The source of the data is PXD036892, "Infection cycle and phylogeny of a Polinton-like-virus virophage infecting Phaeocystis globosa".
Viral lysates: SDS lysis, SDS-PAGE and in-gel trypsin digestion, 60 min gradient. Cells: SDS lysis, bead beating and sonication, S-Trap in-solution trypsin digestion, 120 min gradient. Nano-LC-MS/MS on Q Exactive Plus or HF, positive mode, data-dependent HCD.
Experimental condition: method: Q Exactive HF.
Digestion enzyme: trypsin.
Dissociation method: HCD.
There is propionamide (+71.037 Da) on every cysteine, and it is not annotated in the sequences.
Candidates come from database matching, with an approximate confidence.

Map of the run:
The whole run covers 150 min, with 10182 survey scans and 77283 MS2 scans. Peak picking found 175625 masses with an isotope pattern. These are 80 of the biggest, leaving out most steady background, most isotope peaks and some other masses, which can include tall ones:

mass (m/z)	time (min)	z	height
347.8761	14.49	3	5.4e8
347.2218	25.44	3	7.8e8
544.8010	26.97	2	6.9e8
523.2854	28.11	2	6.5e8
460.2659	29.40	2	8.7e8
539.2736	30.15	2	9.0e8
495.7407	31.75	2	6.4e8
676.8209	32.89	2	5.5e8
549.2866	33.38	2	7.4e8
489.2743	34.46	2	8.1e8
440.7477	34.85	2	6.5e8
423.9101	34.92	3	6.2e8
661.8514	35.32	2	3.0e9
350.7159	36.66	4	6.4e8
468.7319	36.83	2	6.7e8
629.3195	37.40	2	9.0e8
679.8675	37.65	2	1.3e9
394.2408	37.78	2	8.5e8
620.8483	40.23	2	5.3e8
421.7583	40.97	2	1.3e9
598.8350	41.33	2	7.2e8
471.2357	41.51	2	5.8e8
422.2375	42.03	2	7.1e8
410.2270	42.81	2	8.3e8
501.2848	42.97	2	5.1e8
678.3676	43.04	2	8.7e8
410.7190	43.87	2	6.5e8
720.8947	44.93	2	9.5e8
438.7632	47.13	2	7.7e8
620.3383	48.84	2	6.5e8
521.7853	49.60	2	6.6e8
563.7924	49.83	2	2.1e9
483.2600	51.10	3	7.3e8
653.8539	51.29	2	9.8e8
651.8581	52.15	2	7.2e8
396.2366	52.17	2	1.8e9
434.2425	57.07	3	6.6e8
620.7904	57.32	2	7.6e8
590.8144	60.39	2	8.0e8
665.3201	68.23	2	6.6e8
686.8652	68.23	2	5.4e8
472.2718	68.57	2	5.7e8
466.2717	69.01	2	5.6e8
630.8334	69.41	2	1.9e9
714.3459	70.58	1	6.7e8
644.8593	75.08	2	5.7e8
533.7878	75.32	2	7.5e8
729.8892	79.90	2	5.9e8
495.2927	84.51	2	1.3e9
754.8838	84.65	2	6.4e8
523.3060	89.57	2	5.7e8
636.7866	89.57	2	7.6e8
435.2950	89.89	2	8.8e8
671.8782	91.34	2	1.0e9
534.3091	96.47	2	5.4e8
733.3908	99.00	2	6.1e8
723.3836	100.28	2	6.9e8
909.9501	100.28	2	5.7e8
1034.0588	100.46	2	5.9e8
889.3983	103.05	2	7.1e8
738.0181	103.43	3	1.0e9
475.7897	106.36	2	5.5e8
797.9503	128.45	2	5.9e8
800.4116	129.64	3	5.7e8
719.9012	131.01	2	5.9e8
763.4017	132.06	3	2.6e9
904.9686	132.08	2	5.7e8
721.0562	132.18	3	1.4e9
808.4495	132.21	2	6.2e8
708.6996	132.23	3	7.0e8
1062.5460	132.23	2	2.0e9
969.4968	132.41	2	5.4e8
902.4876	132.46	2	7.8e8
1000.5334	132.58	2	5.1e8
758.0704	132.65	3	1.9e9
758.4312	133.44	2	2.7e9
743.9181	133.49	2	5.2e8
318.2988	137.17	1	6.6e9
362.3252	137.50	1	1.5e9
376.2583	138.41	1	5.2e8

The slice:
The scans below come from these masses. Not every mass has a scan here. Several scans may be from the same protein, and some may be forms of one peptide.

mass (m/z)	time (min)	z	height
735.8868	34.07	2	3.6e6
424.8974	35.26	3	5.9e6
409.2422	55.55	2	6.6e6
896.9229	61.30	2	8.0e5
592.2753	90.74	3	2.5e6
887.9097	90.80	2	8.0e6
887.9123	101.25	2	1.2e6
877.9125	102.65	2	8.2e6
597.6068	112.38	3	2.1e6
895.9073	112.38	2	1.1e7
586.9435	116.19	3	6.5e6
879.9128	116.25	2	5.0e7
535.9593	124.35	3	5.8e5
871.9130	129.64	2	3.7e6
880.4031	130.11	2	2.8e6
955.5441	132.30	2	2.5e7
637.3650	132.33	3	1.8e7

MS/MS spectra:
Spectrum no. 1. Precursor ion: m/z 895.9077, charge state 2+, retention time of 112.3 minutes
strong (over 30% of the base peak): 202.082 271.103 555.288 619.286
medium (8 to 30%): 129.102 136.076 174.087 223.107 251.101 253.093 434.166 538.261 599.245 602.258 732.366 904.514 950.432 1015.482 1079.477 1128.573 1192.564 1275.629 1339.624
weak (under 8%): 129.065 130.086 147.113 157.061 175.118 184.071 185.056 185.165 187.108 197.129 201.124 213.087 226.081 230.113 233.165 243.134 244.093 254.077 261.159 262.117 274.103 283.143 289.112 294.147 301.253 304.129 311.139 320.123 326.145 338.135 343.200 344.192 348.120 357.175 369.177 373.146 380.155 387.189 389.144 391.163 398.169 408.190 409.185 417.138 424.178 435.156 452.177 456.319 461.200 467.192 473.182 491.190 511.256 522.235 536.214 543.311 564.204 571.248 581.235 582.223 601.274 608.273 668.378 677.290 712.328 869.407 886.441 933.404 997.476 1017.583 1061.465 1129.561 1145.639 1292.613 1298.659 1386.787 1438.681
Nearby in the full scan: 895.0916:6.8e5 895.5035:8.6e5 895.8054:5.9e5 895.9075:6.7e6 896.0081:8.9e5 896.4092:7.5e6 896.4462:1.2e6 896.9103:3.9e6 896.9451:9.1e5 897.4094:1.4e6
Peak labels:
mz,ion
147.113,y1
294.147,y2
408.190,y3
522.235,y4
619.286,y5
732.366,y6
950.432,y7
1079.477,y8
1192.564,y9
1339.624,y10
202.082,b2
289.112,b3
452.177,b4
599.245,b5
712.328,b6
129.102,y1-H2O
130.086,y1-NH3
344.192,y3-CH4SO
391.163,y3-NH3
555.288,y5-CH4SO
602.258,y5-NH3
886.441,y7-CH4SO
933.404,y7-NH3
1015.482,y8-CH4SO
1061.465,y8-H2O
1128.573,y9-CH4SO
1275.629,y10-CH4SO
184.071,b2-H2O
185.056,b2-NH3
271.103,b3-H2O
434.166,b4-H2O
435.156,b4-NH3
581.235,b5-H2O
582.223,b5-NH3
174.087,a2
571.248,a5
223.107,int. SY-CO
233.165,int. FI-CO
243.134,int. IE
251.101,int. SY
261.159,int. FI
283.143,int. YF-CO
311.139,int. YF
320.123,int. EW[Dioxidation]-CO
326.145,int. PNN
338.135,int. SSY
348.120,int. EW[Dioxidation]
398.169,int. SYF
461.200,int. IEW[Dioxidation]
473.182,int. PNNM[Oxidation]
511.256,int. SYFI
608.273,int. FIEW[Dioxidation]
136.076,imm Y
Match: NSSYFIEW[Dioxidation]IPNNM[Oxidation]K - very likely
From: Tubulin beta chain (PANT1444_LOCUS3371, A0A7S0E3J5, Phaeocystis antarctica)

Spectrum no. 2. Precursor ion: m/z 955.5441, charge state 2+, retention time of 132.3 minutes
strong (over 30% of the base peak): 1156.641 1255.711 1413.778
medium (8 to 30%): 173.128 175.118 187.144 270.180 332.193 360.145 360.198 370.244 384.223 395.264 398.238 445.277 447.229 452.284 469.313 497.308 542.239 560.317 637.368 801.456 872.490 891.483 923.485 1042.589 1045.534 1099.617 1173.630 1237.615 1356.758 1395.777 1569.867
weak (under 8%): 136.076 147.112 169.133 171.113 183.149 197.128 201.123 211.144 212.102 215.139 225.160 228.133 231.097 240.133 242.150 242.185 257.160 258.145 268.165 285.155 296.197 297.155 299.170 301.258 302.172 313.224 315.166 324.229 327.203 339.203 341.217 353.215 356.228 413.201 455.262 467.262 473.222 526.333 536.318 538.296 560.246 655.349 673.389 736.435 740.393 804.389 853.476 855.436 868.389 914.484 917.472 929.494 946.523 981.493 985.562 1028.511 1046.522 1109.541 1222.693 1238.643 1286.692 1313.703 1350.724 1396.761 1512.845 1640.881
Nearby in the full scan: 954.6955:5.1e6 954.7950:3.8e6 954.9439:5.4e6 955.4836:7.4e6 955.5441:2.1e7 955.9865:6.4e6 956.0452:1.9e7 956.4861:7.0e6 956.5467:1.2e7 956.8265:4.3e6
Peak labels:
mz,ion
175.118,y1
360.198,y3
447.229,y4
560.317,y5
673.389,y6
801.456,y7
872.490,y8
985.562,y9
1042.589,y10
1099.617,y11
1156.641,y12
1255.711,y13
1356.758,y14
1413.778,y15
1512.845,y16
1569.867,y17
1640.881,y18
270.180,b3
341.217,b4
398.238,b5
497.308,b6
1395.777,y15-H2O
1396.761,y15-NH3
536.318,b7-H2O
637.368,b8-H2O
736.435,b9-H2O
242.185,a3
313.224,a4
370.244,a5
469.313,a6
946.523,precursor-H2O++
171.113,int. GL
228.133,int. AGV
240.133,int. VGT-H2O
242.150,int. QI
258.145,int. VGT
285.155,int. AGVG
299.170,int. GLAG
315.166,int. GVGT
Match: VGLAGVGTVGGGIAQILSGQR - near certain
From: Homoserine dehydrogenase (PANT1444_LOCUS21797, A0A7S0I664, Phaeocystis antarctica)
Apparently also in the isolation window: SLTEEIKQIM[Oxidation]M[Oxidation]ELGQK (2+, m/z 955.48): y1 147.112, b2 201.123, b3 302.172, y3 332.193, y4 445.277, y7 868.389, b8 929.494, y10 1237.615

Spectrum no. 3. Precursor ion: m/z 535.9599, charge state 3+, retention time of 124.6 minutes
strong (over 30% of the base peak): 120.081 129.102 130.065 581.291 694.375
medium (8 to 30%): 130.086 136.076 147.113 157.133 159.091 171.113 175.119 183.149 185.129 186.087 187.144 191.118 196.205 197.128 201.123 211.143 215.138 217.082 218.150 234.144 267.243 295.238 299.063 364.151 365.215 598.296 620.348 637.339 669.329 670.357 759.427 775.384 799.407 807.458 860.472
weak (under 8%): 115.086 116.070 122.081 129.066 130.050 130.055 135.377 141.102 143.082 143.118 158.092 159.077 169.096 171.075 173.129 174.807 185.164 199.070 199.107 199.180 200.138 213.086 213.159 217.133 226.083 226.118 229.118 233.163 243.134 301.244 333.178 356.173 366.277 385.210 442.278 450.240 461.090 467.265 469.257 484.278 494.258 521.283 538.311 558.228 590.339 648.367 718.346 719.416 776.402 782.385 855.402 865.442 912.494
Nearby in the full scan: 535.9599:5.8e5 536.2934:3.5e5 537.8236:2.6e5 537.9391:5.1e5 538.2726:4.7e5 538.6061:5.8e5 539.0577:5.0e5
Peak labels:
mz,ion
147.113,y1
218.150,y2
365.215,y3
494.258,y4
581.291,y5
694.375,y6
807.458,y7
670.357,b5
799.407,b6
912.494,b7
129.102,y1-H2O
130.086,y1-NH3
200.138,y2-H2O
201.123,y2-NH3
467.265,b4-NH3
782.385,b6-NH3
364.151,int. SEF
558.228,int. NQWE
120.081,imm F
159.091,imm W
Match: KLNQWELLSEFAK - near certain
From: Uncharacterized protein (PANT1444_LOCUS17447, A0A7S0NAX1, Phaeocystis antarctica)

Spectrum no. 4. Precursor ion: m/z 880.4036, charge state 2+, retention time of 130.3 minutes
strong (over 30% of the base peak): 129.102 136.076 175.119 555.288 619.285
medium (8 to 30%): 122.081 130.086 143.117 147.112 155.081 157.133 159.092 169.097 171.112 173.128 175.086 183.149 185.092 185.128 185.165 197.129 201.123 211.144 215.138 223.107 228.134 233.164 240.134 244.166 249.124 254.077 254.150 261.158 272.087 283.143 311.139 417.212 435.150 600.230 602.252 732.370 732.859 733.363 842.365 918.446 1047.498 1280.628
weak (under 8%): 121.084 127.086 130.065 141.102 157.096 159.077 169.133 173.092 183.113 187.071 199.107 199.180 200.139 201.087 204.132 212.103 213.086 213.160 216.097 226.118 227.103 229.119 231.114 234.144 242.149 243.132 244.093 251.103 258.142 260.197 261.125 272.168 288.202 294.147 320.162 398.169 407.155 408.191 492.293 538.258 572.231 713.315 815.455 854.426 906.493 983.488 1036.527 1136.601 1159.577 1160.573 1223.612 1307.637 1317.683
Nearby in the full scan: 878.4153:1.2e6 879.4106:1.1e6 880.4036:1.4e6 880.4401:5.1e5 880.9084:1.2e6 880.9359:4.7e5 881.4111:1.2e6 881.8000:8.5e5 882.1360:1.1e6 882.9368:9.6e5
Against scan 1, this peptide measures about 31.01 Da lighter. Shared peaks include scan 1's y1, y2, y3, y5 and y6.
Peak labels:
mz,ion
147.112,y1
294.147,y2
408.191,y3
619.285,y5
732.370,y6
918.446,y7
1047.498,y8
1160.573,y9
1307.637,y10
600.230,b5
713.315,b6
842.365,b7
129.102,y1-H2O
130.086,y1-NH3
555.288,y5-CH4SO
602.252,y5-NH3
983.488,y8-CH4SO
272.087,b3-H2O
435.150,b4-H2O
572.231,a5
398.169,int. SYF
136.076,imm Y
159.092,imm W
Match: N[Deamidated]SSYFIEWIPNNM[Oxidation]K - near certain
From: Tubulin beta chain (PANT1444_LOCUS3371, A0A7S0E3J5, Phaeocystis antarctica)

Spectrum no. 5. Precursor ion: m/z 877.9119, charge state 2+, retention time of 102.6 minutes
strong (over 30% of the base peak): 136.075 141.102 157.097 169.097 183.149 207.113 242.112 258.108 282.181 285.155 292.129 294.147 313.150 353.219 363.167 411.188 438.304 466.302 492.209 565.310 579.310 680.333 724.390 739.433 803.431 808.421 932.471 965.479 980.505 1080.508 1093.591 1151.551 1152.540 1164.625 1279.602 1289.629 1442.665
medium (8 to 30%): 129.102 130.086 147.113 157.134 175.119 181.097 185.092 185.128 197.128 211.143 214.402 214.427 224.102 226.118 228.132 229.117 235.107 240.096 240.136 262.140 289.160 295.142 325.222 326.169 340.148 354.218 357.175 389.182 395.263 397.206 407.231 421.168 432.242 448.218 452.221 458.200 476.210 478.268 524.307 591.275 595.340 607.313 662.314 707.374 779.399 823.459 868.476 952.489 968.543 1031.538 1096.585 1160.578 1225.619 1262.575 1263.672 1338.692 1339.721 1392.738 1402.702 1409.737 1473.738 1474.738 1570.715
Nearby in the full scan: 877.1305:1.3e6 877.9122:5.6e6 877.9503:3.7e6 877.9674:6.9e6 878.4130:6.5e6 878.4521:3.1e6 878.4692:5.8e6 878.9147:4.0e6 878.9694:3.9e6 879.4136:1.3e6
Peak labels: nothing assigned
Match: unidentified

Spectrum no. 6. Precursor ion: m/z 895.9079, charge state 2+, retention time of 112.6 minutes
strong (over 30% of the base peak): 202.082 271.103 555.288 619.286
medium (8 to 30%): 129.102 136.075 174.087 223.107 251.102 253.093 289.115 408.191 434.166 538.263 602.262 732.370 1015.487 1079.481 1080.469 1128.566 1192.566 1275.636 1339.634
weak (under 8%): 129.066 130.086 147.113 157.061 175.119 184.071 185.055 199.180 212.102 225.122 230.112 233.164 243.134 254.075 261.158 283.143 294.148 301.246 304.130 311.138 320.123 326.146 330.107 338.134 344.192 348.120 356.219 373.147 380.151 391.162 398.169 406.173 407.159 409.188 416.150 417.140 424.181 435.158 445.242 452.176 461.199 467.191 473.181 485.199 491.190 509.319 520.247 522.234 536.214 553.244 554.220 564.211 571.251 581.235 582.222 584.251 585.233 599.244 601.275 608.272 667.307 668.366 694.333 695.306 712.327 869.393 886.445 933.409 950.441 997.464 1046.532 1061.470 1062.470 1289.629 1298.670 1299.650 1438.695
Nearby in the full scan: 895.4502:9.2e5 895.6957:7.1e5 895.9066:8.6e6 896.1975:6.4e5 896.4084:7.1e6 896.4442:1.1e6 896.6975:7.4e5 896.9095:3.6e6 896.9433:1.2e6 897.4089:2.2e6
The same precursor as scan 1 and at about the same time. The peaks in common include that scan's y3, y4, y5, y6, y7, y8, y9 and y10.
Peak labels:
mz,ion
147.113,y1
294.148,y2
408.191,y3
522.234,y4
619.286,y5
732.370,y6
950.441,y7
1079.481,y8
1192.566,y9
1339.634,y10
202.082,b2
289.115,b3
452.176,b4
599.244,b5
712.327,b6
129.102,y1-H2O
130.086,y1-NH3
344.192,y3-CH4SO
391.162,y3-NH3
555.288,y5-CH4SO
602.262,y5-NH3
886.445,y7-CH4SO
933.409,y7-NH3
1015.487,y8-CH4SO
1061.470,y8-H2O
1128.566,y9-CH4SO
1275.636,y10-CH4SO
1438.695,y11-CH4SO
184.071,b2-H2O
185.055,b2-NH3
271.103,b3-H2O
434.166,b4-H2O
581.235,b5-H2O
582.222,b5-NH3
695.306,b6-NH3
174.087,a2
424.181,a4
571.251,a5
212.102,int. PN
223.107,int. SY-CO
225.122,int. IE-H2O
233.164,int. FI-CO
243.134,int. IE
251.102,int. SY
261.158,int. FI
283.143,int. YF-CO
311.138,int. YF
320.123,int. EW[Dioxidation]-CO
326.146,int. PNN
330.107,int. EW[Dioxidation]-H2O
338.134,int. SSY
348.120,int. EW[Dioxidation]
398.169,int. SYF
473.181,int. PNNM[Oxidation]
485.199,int. SSYF
608.272,int. FIEW[Dioxidation]
136.075,imm Y
1062.470,y8-H2O iso1
Match: NSSYFIEW[Dioxidation]IPNNM[Oxidation]K - very likely
From: Tubulin beta chain (PANT1444_LOCUS3371, A0A7S0E3J5, Phaeocystis antarctica)

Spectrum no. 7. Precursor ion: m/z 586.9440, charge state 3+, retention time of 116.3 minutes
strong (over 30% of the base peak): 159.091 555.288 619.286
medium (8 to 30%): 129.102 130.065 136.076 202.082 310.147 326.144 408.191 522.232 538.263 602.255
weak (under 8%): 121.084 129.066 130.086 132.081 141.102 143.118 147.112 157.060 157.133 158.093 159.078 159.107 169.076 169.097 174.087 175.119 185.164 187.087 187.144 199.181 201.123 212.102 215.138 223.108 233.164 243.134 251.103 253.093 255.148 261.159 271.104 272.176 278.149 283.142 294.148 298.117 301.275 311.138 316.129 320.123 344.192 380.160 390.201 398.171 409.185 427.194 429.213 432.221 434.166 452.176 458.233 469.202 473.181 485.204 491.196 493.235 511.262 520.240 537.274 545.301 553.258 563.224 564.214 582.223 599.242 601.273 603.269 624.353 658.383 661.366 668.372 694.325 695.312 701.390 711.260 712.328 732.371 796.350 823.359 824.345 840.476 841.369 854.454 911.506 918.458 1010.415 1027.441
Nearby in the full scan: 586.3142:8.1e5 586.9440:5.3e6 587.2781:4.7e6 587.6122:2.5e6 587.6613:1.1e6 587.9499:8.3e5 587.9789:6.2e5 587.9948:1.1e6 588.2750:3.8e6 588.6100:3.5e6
Against scan 4, this peptide measures about 0.98 Da lighter. Shared peaks include scan 4's y1, y2, y3, y5, y6 and y7. Moved by the same mass: that scan's b5 to 599.242, b6 to 712.328, b7 to 841.369.
Peak labels:
mz,ion
147.112,y1
294.148,y2
408.191,y3
522.232,y4
619.286,y5
310.147,y5++
732.371,y6
918.458,y7
202.082,b2
452.176,b4
599.242,b5
712.328,b6
841.369,b7
1027.441,b8
129.102,y1-H2O
130.086,y1-NH3
344.192,y3-CH4SO
458.233,y4-CH4SO
555.288,y5-CH4SO
602.255,y5-NH3
278.149,y5-CH4SO++
668.372,y6-CH4SO
854.454,y7-CH4SO
271.104,b3-H2O
434.166,b4-H2O
582.223,b5-NH3
694.325,b6-H2O
823.359,b7-H2O
824.345,b7-NH3
1010.415,b8-NH3
174.087,a2
212.102,int. PN
215.138,int. IE-CO
223.108,int. SY-CO
233.164,int. FI-CO
243.134,int. IE
251.103,int. SY
261.159,int. FI
283.142,int. YF-CO
298.117,int. EW-H2O
311.138,int. YF
316.129,int. EW
326.144,int. PNN
380.160,int. SYF-H2O
390.201,int. FIE
398.171,int. SYF
429.213,int. IEW
473.181,int. PNNM[Oxidation]
485.204,int. SSYF
511.262,int. WIPN
136.076,imm Y
159.091,imm W
Match: NSSYFIEWIPNNM[Oxidation]K - near certain
From: Tubulin beta chain (PANT1444_LOCUS3371, A0A7S0E3J5, Phaeocystis antarctica)

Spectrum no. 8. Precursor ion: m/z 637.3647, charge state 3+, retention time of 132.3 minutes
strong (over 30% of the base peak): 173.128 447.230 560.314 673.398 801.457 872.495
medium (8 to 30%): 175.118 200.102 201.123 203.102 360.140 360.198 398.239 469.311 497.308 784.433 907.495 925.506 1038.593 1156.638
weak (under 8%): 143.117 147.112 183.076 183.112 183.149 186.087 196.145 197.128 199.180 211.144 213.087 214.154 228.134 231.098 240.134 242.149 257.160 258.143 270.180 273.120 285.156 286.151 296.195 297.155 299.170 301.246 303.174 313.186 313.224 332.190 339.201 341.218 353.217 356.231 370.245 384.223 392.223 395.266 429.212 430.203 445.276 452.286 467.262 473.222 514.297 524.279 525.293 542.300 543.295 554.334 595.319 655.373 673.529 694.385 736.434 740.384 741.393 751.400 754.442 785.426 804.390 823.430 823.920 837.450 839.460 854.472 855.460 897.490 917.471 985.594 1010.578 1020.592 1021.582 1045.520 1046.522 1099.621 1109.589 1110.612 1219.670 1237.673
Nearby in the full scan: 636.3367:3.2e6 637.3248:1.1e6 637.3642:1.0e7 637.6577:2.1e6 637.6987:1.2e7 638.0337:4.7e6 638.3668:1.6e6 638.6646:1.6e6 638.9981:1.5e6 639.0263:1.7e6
Same neutral mass as scan 2, in a different charge state and at about the same time. Recurring here: scan 2's y3, y4, y5, y6, y7, y8, y11 and y12.
Peak labels:
mz,ion
175.118,y1
303.174,y2
360.198,y3
447.230,y4
560.314,y5
673.398,y6
801.457,y7
872.495,y8
1099.621,y11
1156.638,y12
270.180,b3
341.218,b4
398.239,b5
497.308,b6
554.334,b7
655.373,b8
754.442,b9
925.506,b12
1038.593,b13
1237.673,b15
286.151,y2-NH3
430.203,y4-NH3
542.300,y5-H2O
784.433,y7-NH3
392.223,y7-H2O++
854.472,y8-H2O
855.460,y8-NH3
897.490,y20-NH3++
736.434,b9-H2O
907.495,b12-H2O
1020.592,b13-H2O
1219.670,b15-H2O
313.224,a4
370.245,a5
469.311,a6
173.128,int. TV-CO
183.112,int. TV-H2O
186.087,int. GQ
200.102,int. AQ
201.123,int. TV
214.154,int. QI-CO
228.134,int. AGV
240.134,int. VGT-H2O
242.149,int. QI
258.143,int. VGT
273.120,int. SGQ
285.156,int. AGVG
299.170,int. GLAG
313.186,int. IAQ
Match: VGLAGVGTVGGGIAQILSGQR - near certain
From: Homoserine dehydrogenase (PANT1444_LOCUS21797, A0A7S0I664, Phaeocystis antarctica)

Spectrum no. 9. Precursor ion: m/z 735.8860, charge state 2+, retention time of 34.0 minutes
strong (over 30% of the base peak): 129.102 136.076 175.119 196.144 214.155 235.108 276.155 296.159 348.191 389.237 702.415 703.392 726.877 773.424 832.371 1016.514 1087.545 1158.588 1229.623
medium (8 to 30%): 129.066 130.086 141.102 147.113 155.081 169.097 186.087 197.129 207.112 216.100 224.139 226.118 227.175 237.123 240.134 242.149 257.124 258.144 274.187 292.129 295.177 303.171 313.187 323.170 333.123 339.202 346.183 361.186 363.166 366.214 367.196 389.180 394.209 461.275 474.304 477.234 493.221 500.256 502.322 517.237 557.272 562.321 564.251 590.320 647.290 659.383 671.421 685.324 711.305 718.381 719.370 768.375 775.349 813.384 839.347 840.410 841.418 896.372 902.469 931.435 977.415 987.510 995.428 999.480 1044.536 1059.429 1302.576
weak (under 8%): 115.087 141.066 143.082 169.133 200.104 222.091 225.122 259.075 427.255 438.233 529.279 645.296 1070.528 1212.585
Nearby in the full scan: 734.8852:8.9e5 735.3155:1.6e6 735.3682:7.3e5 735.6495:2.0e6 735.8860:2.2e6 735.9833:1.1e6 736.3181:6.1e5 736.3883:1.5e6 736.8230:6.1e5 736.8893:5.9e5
Peak labels:
mz,ion
175.119,y1
274.187,y2
474.304,y4
659.383,y6
773.424,y7
902.469,y8
1016.514,y9
1087.545,y10
1158.588,y11
1229.623,y12
242.149,b2
313.187,b3
999.480,y9-NH3
1070.528,y10-NH3
1212.585,y12-NH3
224.139,b2-H2O
225.122,b2-NH3
295.177,b3-H2O
296.159,b3-NH3
366.214,b4-H2O
367.196,b4-NH3
438.233,b5-NH3
214.155,a2
726.877,precursor-H2O++
257.124,int. AAN
Match: QLAAANENGQSIVR - near certain
From: Glycolipid transfer protein domain-containing protein (PANT1444_LOCUS5529, A0A7S0EA49, Phaeocystis antarctica)

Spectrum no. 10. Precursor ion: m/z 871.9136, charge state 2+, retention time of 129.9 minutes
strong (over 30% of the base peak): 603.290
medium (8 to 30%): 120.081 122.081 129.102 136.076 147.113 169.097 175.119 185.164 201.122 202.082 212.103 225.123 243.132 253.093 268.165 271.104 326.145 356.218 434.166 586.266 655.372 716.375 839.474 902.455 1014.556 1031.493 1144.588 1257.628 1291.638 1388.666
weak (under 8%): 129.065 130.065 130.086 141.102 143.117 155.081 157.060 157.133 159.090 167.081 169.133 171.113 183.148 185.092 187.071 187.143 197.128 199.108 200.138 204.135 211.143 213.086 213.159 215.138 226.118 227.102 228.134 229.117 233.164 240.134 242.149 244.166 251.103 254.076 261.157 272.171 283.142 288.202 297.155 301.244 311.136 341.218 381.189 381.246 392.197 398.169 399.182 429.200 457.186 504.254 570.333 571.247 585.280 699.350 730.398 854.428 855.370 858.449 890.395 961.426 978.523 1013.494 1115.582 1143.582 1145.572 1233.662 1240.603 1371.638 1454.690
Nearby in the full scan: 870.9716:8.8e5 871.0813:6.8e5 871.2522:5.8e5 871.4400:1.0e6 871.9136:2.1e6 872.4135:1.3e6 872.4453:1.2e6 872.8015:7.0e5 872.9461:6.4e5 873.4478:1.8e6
Relative to scan 7, the neutral mass is about 16.00 Da lighter. Recurring here: scan 7's b2 and y1. Shifted by that mass: scan 7's y3 to 392.197, y5 to 603.290, y6 to 716.375, y7 to 902.455.
Peak labels:
mz,ion
147.113,y1
392.197,y3
603.290,y5
716.375,y6
902.455,y7
1031.493,y8
1144.588,y9
1291.638,y10
202.082,b2
129.102,y1-H2O
130.086,y1-NH3
586.266,y5-NH3
699.350,y6-NH3
1013.494,y8-H2O
271.104,b3-H2O
434.166,b4-H2O
326.145,int. PNN
398.169,int. SYF
457.186,int. PNNM
120.081,imm F
136.076,imm Y
159.090,imm W
Match: NSSYFIEWIPNNMK - near certain
From: Tubulin beta chain (PANT1444_LOCUS3371, A0A7S0E3J5, Phaeocystis antarctica)

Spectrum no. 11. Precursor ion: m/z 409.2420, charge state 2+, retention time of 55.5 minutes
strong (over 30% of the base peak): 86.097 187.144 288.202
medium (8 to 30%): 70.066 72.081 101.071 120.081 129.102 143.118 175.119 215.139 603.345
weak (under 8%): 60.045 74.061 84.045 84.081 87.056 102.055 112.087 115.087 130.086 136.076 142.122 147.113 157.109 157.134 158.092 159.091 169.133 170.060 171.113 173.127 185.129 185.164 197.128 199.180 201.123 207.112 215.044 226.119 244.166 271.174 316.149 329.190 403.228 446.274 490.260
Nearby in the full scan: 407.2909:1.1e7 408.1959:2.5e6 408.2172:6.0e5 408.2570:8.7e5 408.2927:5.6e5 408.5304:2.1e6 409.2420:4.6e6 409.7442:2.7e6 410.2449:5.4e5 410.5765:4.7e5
Peak labels:
mz,ion
175.119,y1
288.202,y2
403.228,y3
490.260,y4
603.345,y5
215.139,b2
157.109,y1-H2O
158.092,y1-NH3
271.174,y2-NH3
197.128,b2-H2O
74.061,a1
187.144,a2
173.127,int. LS-CO
201.123,int. LS
316.149,int. LSD
60.045,imm S
86.097,imm L/I
112.087,imm R-NH3
Match: TLLSDLR - near certain
From: Uncharacterized protein (PANT1444_LOCUS2057, A0A7S0DZY2, Phaeocystis antarctica)

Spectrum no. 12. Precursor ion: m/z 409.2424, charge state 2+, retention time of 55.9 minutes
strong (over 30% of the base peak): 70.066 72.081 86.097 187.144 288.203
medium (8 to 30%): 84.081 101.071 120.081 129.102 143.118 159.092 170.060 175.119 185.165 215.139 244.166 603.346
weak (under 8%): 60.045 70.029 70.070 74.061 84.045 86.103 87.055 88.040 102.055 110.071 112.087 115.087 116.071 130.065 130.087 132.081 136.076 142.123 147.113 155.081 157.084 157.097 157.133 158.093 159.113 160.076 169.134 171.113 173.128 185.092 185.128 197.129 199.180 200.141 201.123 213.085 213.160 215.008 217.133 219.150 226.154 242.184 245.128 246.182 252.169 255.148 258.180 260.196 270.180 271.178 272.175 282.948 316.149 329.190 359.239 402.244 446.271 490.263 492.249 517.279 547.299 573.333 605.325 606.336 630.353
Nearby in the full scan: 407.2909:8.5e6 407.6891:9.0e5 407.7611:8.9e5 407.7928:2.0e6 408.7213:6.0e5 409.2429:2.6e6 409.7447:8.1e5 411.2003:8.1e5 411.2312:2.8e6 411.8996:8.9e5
The same precursor as scan 11 and at about the same time. The peaks in common include that scan's b2, y1, y2, y4 and y5.
Peak labels:
mz,ion
175.119,y1
288.203,y2
490.263,y4
603.346,y5
215.139,b2
158.093,y1-NH3
271.178,y2-NH3
197.129,b2-H2O
74.061,a1
187.144,a2
173.128,int. LS-CO
201.123,int. LS
316.149,int. LSD
60.045,imm S
86.097,imm L/I
88.040,imm D
112.087,imm R-NH3
Match: TLLSDLR - likely
From: Uncharacterized protein (PANT1444_LOCUS2057, A0A7S0DZY2, Phaeocystis antarctica), if the peptide is right

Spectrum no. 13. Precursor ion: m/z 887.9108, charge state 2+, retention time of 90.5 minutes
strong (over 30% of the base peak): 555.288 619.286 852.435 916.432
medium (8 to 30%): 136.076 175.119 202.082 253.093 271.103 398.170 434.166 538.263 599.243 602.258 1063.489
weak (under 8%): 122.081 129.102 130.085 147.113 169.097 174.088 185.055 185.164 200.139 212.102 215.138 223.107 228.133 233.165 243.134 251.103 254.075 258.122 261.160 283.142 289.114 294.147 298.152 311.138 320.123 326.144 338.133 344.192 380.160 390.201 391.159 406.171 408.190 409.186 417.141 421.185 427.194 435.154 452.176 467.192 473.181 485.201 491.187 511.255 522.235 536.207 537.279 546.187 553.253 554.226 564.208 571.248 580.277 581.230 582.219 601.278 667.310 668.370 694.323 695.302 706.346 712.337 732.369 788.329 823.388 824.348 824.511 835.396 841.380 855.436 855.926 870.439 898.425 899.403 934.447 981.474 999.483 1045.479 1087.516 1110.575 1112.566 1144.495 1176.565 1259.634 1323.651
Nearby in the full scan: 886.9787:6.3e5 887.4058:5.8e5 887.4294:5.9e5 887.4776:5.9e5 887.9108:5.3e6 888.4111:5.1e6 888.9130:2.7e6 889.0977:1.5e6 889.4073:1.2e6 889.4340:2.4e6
Against scan 7, this peptide measures about 16.00 Da heavier. Recurring here: that scan's b6, b7, y1, y2, y3, y4, y5 and y6. Moved by the same mass: that scan's y7 to 934.447.
Peak labels:
mz,ion
147.113,y1
294.147,y2
408.190,y3
522.235,y4
619.286,y5
732.369,y6
934.447,y7
1063.489,y8
1176.565,y9
1323.651,y10
202.082,b2
289.114,b3
452.176,b4
599.243,b5
712.337,b6
841.380,b7
129.102,y1-H2O
130.085,y1-NH3
344.192,y3-CH4SO
391.159,y3-NH3
555.288,y5-CH4SO
602.258,y5-NH3
668.370,y6-CH4SO
999.483,y8-CH4SO
1045.479,y8-H2O
1112.566,y9-CH4SO
580.277,y9-NH3++
1259.634,y10-CH4SO
185.055,b2-NH3
271.103,b3-H2O
434.166,b4-H2O
435.154,b4-NH3
581.230,b5-H2O
582.219,b5-NH3
694.323,b6-H2O
695.302,b6-NH3
824.348,b7-NH3
174.088,a2
571.248,a5
212.102,int. PN
215.138,int. IE-CO
223.107,int. SY-CO
233.165,int. FI-CO
243.134,int. IE
251.103,int. SY
261.160,int. FI
283.142,int. YF-CO
311.138,int. YF
320.123,int. SSY-H2O
326.144,int. PNN
338.133,int. SSY
380.160,int. SYF-H2O
390.201,int. FIE
398.170,int. SYF
473.181,int. PNNM[Oxidation]
485.201,int. SSYF
511.255,int. SYFI
136.076,imm Y
Match: NSSYFIEW[Oxidation]IPNNM[Oxidation]K - very likely
From: Tubulin beta chain (PANT1444_LOCUS3371, A0A7S0E3J5, Phaeocystis antarctica)

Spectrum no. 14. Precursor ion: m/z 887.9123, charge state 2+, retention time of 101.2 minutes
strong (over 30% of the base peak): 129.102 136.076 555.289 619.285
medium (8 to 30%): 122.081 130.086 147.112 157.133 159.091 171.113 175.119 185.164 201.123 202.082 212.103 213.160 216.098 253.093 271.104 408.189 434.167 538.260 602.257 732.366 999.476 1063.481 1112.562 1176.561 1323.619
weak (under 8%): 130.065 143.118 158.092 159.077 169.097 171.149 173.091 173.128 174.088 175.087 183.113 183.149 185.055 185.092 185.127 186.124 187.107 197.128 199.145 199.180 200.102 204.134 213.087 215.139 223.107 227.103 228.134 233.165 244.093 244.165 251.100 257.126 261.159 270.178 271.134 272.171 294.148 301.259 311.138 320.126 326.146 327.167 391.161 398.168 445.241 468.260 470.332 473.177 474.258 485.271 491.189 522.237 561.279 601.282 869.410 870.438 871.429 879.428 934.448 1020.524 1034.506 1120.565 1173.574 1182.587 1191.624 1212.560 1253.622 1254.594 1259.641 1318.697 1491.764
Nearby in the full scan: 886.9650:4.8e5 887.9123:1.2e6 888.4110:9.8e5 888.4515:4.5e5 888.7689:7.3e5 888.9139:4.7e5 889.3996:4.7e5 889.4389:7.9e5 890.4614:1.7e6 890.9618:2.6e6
The same precursor as scan 13, but 11 min later. The peaks in common include that scan's y2, y3, y4, y5, y6, y7, y8 and y9.
Peak labels:
mz,ion
147.112,y1
294.148,y2
408.189,y3
522.237,y4
619.285,y5
732.366,y6
934.448,y7
1063.481,y8
1176.561,y9
1323.619,y10
202.082,b2
129.102,y1-H2O
130.086,y1-NH3
391.161,y3-NH3
555.289,y5-CH4SO
602.257,y5-NH3
1259.641,y10-CH4SO
185.055,b2-NH3
271.104,b3-H2O
434.167,b4-H2O
174.088,a2
326.146,int. PNN
398.168,int. SYF
473.177,int. PNNM[Oxidation]
136.076,imm Y
159.091,imm W
Match: NSSYFIEW[Oxidation]IPNNM[Oxidation]K - very likely
From: Tubulin beta chain (PANT1444_LOCUS3371, A0A7S0E3J5, Phaeocystis antarctica)

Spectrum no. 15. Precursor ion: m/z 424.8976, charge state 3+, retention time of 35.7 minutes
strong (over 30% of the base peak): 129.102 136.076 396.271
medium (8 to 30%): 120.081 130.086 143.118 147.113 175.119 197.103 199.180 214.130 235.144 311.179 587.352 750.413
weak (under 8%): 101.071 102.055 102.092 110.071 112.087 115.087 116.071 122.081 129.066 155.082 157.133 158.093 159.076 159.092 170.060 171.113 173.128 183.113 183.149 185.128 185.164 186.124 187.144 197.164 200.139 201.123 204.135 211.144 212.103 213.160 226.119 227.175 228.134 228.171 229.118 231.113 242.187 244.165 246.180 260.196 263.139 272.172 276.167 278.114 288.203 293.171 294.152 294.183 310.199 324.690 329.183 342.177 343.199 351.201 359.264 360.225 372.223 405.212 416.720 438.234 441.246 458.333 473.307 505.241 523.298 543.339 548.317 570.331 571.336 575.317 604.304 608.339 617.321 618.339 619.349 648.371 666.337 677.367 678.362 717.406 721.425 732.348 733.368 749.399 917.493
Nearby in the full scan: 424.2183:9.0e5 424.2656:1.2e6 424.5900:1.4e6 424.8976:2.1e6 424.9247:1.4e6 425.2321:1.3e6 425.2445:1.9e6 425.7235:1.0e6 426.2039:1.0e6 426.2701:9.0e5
Peak labels:
mz,ion
175.119,y1
288.203,y2
617.321,y5
732.348,y6
227.175,b2
158.093,y1-NH3
199.180,a2
102.055,imm E
112.087,imm R-NH3
Match: IIDAKDEAELR - toss-up
From: G domain-containing protein (PANT1444_LOCUS470, A0A7S0H5H3, Phaeocystis antarctica), if the peptide is right

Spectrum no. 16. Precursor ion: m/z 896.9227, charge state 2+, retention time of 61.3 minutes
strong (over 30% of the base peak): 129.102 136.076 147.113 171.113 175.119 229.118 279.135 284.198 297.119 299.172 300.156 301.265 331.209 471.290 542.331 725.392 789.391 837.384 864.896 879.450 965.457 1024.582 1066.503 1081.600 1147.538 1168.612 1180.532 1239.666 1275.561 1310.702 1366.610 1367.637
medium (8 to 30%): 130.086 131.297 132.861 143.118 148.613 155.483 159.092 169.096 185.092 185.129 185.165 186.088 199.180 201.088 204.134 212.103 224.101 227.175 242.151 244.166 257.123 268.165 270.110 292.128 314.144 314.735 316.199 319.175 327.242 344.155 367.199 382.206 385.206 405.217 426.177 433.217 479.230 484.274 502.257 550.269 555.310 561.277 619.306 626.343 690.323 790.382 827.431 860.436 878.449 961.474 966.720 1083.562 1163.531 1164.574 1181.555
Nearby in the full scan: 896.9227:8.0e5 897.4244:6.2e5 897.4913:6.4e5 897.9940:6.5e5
Peak labels:
mz,ion
175.119,y1
319.175,y3
433.217,y4
561.277,y5
690.323,y6
837.384,y7
965.457,y8
1066.503,y9
1180.532,y10
1366.610,y11
171.113,b2
299.172,b3
143.118,a2
344.155,int. NTQ
159.092,imm W
Match: IGQQWNTQFEQNGSR - near certain
From: Uncharacterized protein (PANT1444_LOCUS17028, A0A7S0F4P9, Phaeocystis antarctica)

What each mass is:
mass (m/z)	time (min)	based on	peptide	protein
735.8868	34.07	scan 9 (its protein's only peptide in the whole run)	QLAAANENGQSIVR	Glycolipid transfer protein domain-containing protein (A0A7S0EA49) (rests on one peptide)
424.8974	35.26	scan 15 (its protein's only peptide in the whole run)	IIDAKDEAELR (uncertain)	G domain-containing protein (A0A7S0H5H3), if the peptide is right (rests on one peptide)
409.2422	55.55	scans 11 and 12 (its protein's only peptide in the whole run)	TLLSDLR	Uncharacterized protein (A0A7S0DZY2) (rests on one peptide)
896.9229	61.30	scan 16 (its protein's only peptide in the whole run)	IGQQWNTQFEQNGSR	Uncharacterized protein (A0A7S0F4P9) (rests on one peptide)
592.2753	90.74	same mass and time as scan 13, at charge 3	NSSYFIEW[Oxidation]IPNNM[Oxidation]K	Tubulin beta chain (A0A7S0E3J5)
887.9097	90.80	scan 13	NSSYFIEW[Oxidation]IPNNM[Oxidation]K	Tubulin beta chain (A0A7S0E3J5)
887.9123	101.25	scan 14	NSSYFIEW[Oxidation]IPNNM[Oxidation]K	Tubulin beta chain (A0A7S0E3J5)
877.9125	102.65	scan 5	no label	-
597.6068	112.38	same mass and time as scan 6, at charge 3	NSSYFIEW[Dioxidation]IPNNM[Oxidation]K	Tubulin beta chain (A0A7S0E3J5)
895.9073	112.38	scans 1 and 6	NSSYFIEW[Dioxidation]IPNNM[Oxidation]K	Tubulin beta chain (A0A7S0E3J5)
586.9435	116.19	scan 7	NSSYFIEWIPNNM[Oxidation]K	Tubulin beta chain (A0A7S0E3J5)
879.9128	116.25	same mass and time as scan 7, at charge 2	NSSYFIEWIPNNM[Oxidation]K	Tubulin beta chain (A0A7S0E3J5)
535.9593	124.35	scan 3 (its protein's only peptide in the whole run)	KLNQWELLSEFAK	Uncharacterized protein (A0A7S0NAX1) (rests on one peptide)
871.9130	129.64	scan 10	NSSYFIEWIPNNMK	Tubulin beta chain (A0A7S0E3J5)
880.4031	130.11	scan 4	N[Deamidated]SSYFIEWIPNNM[Oxidation]K	Tubulin beta chain (A0A7S0E3J5)
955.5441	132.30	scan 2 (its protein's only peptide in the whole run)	VGLAGVGTVGGGIAQILSGQR	Homoserine dehydrogenase (A0A7S0I664) (rests on one peptide)
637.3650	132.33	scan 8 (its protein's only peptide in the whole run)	VGLAGVGTVGGGIAQILSGQR	Homoserine dehydrogenase (A0A7S0I664) (rests on one peptide)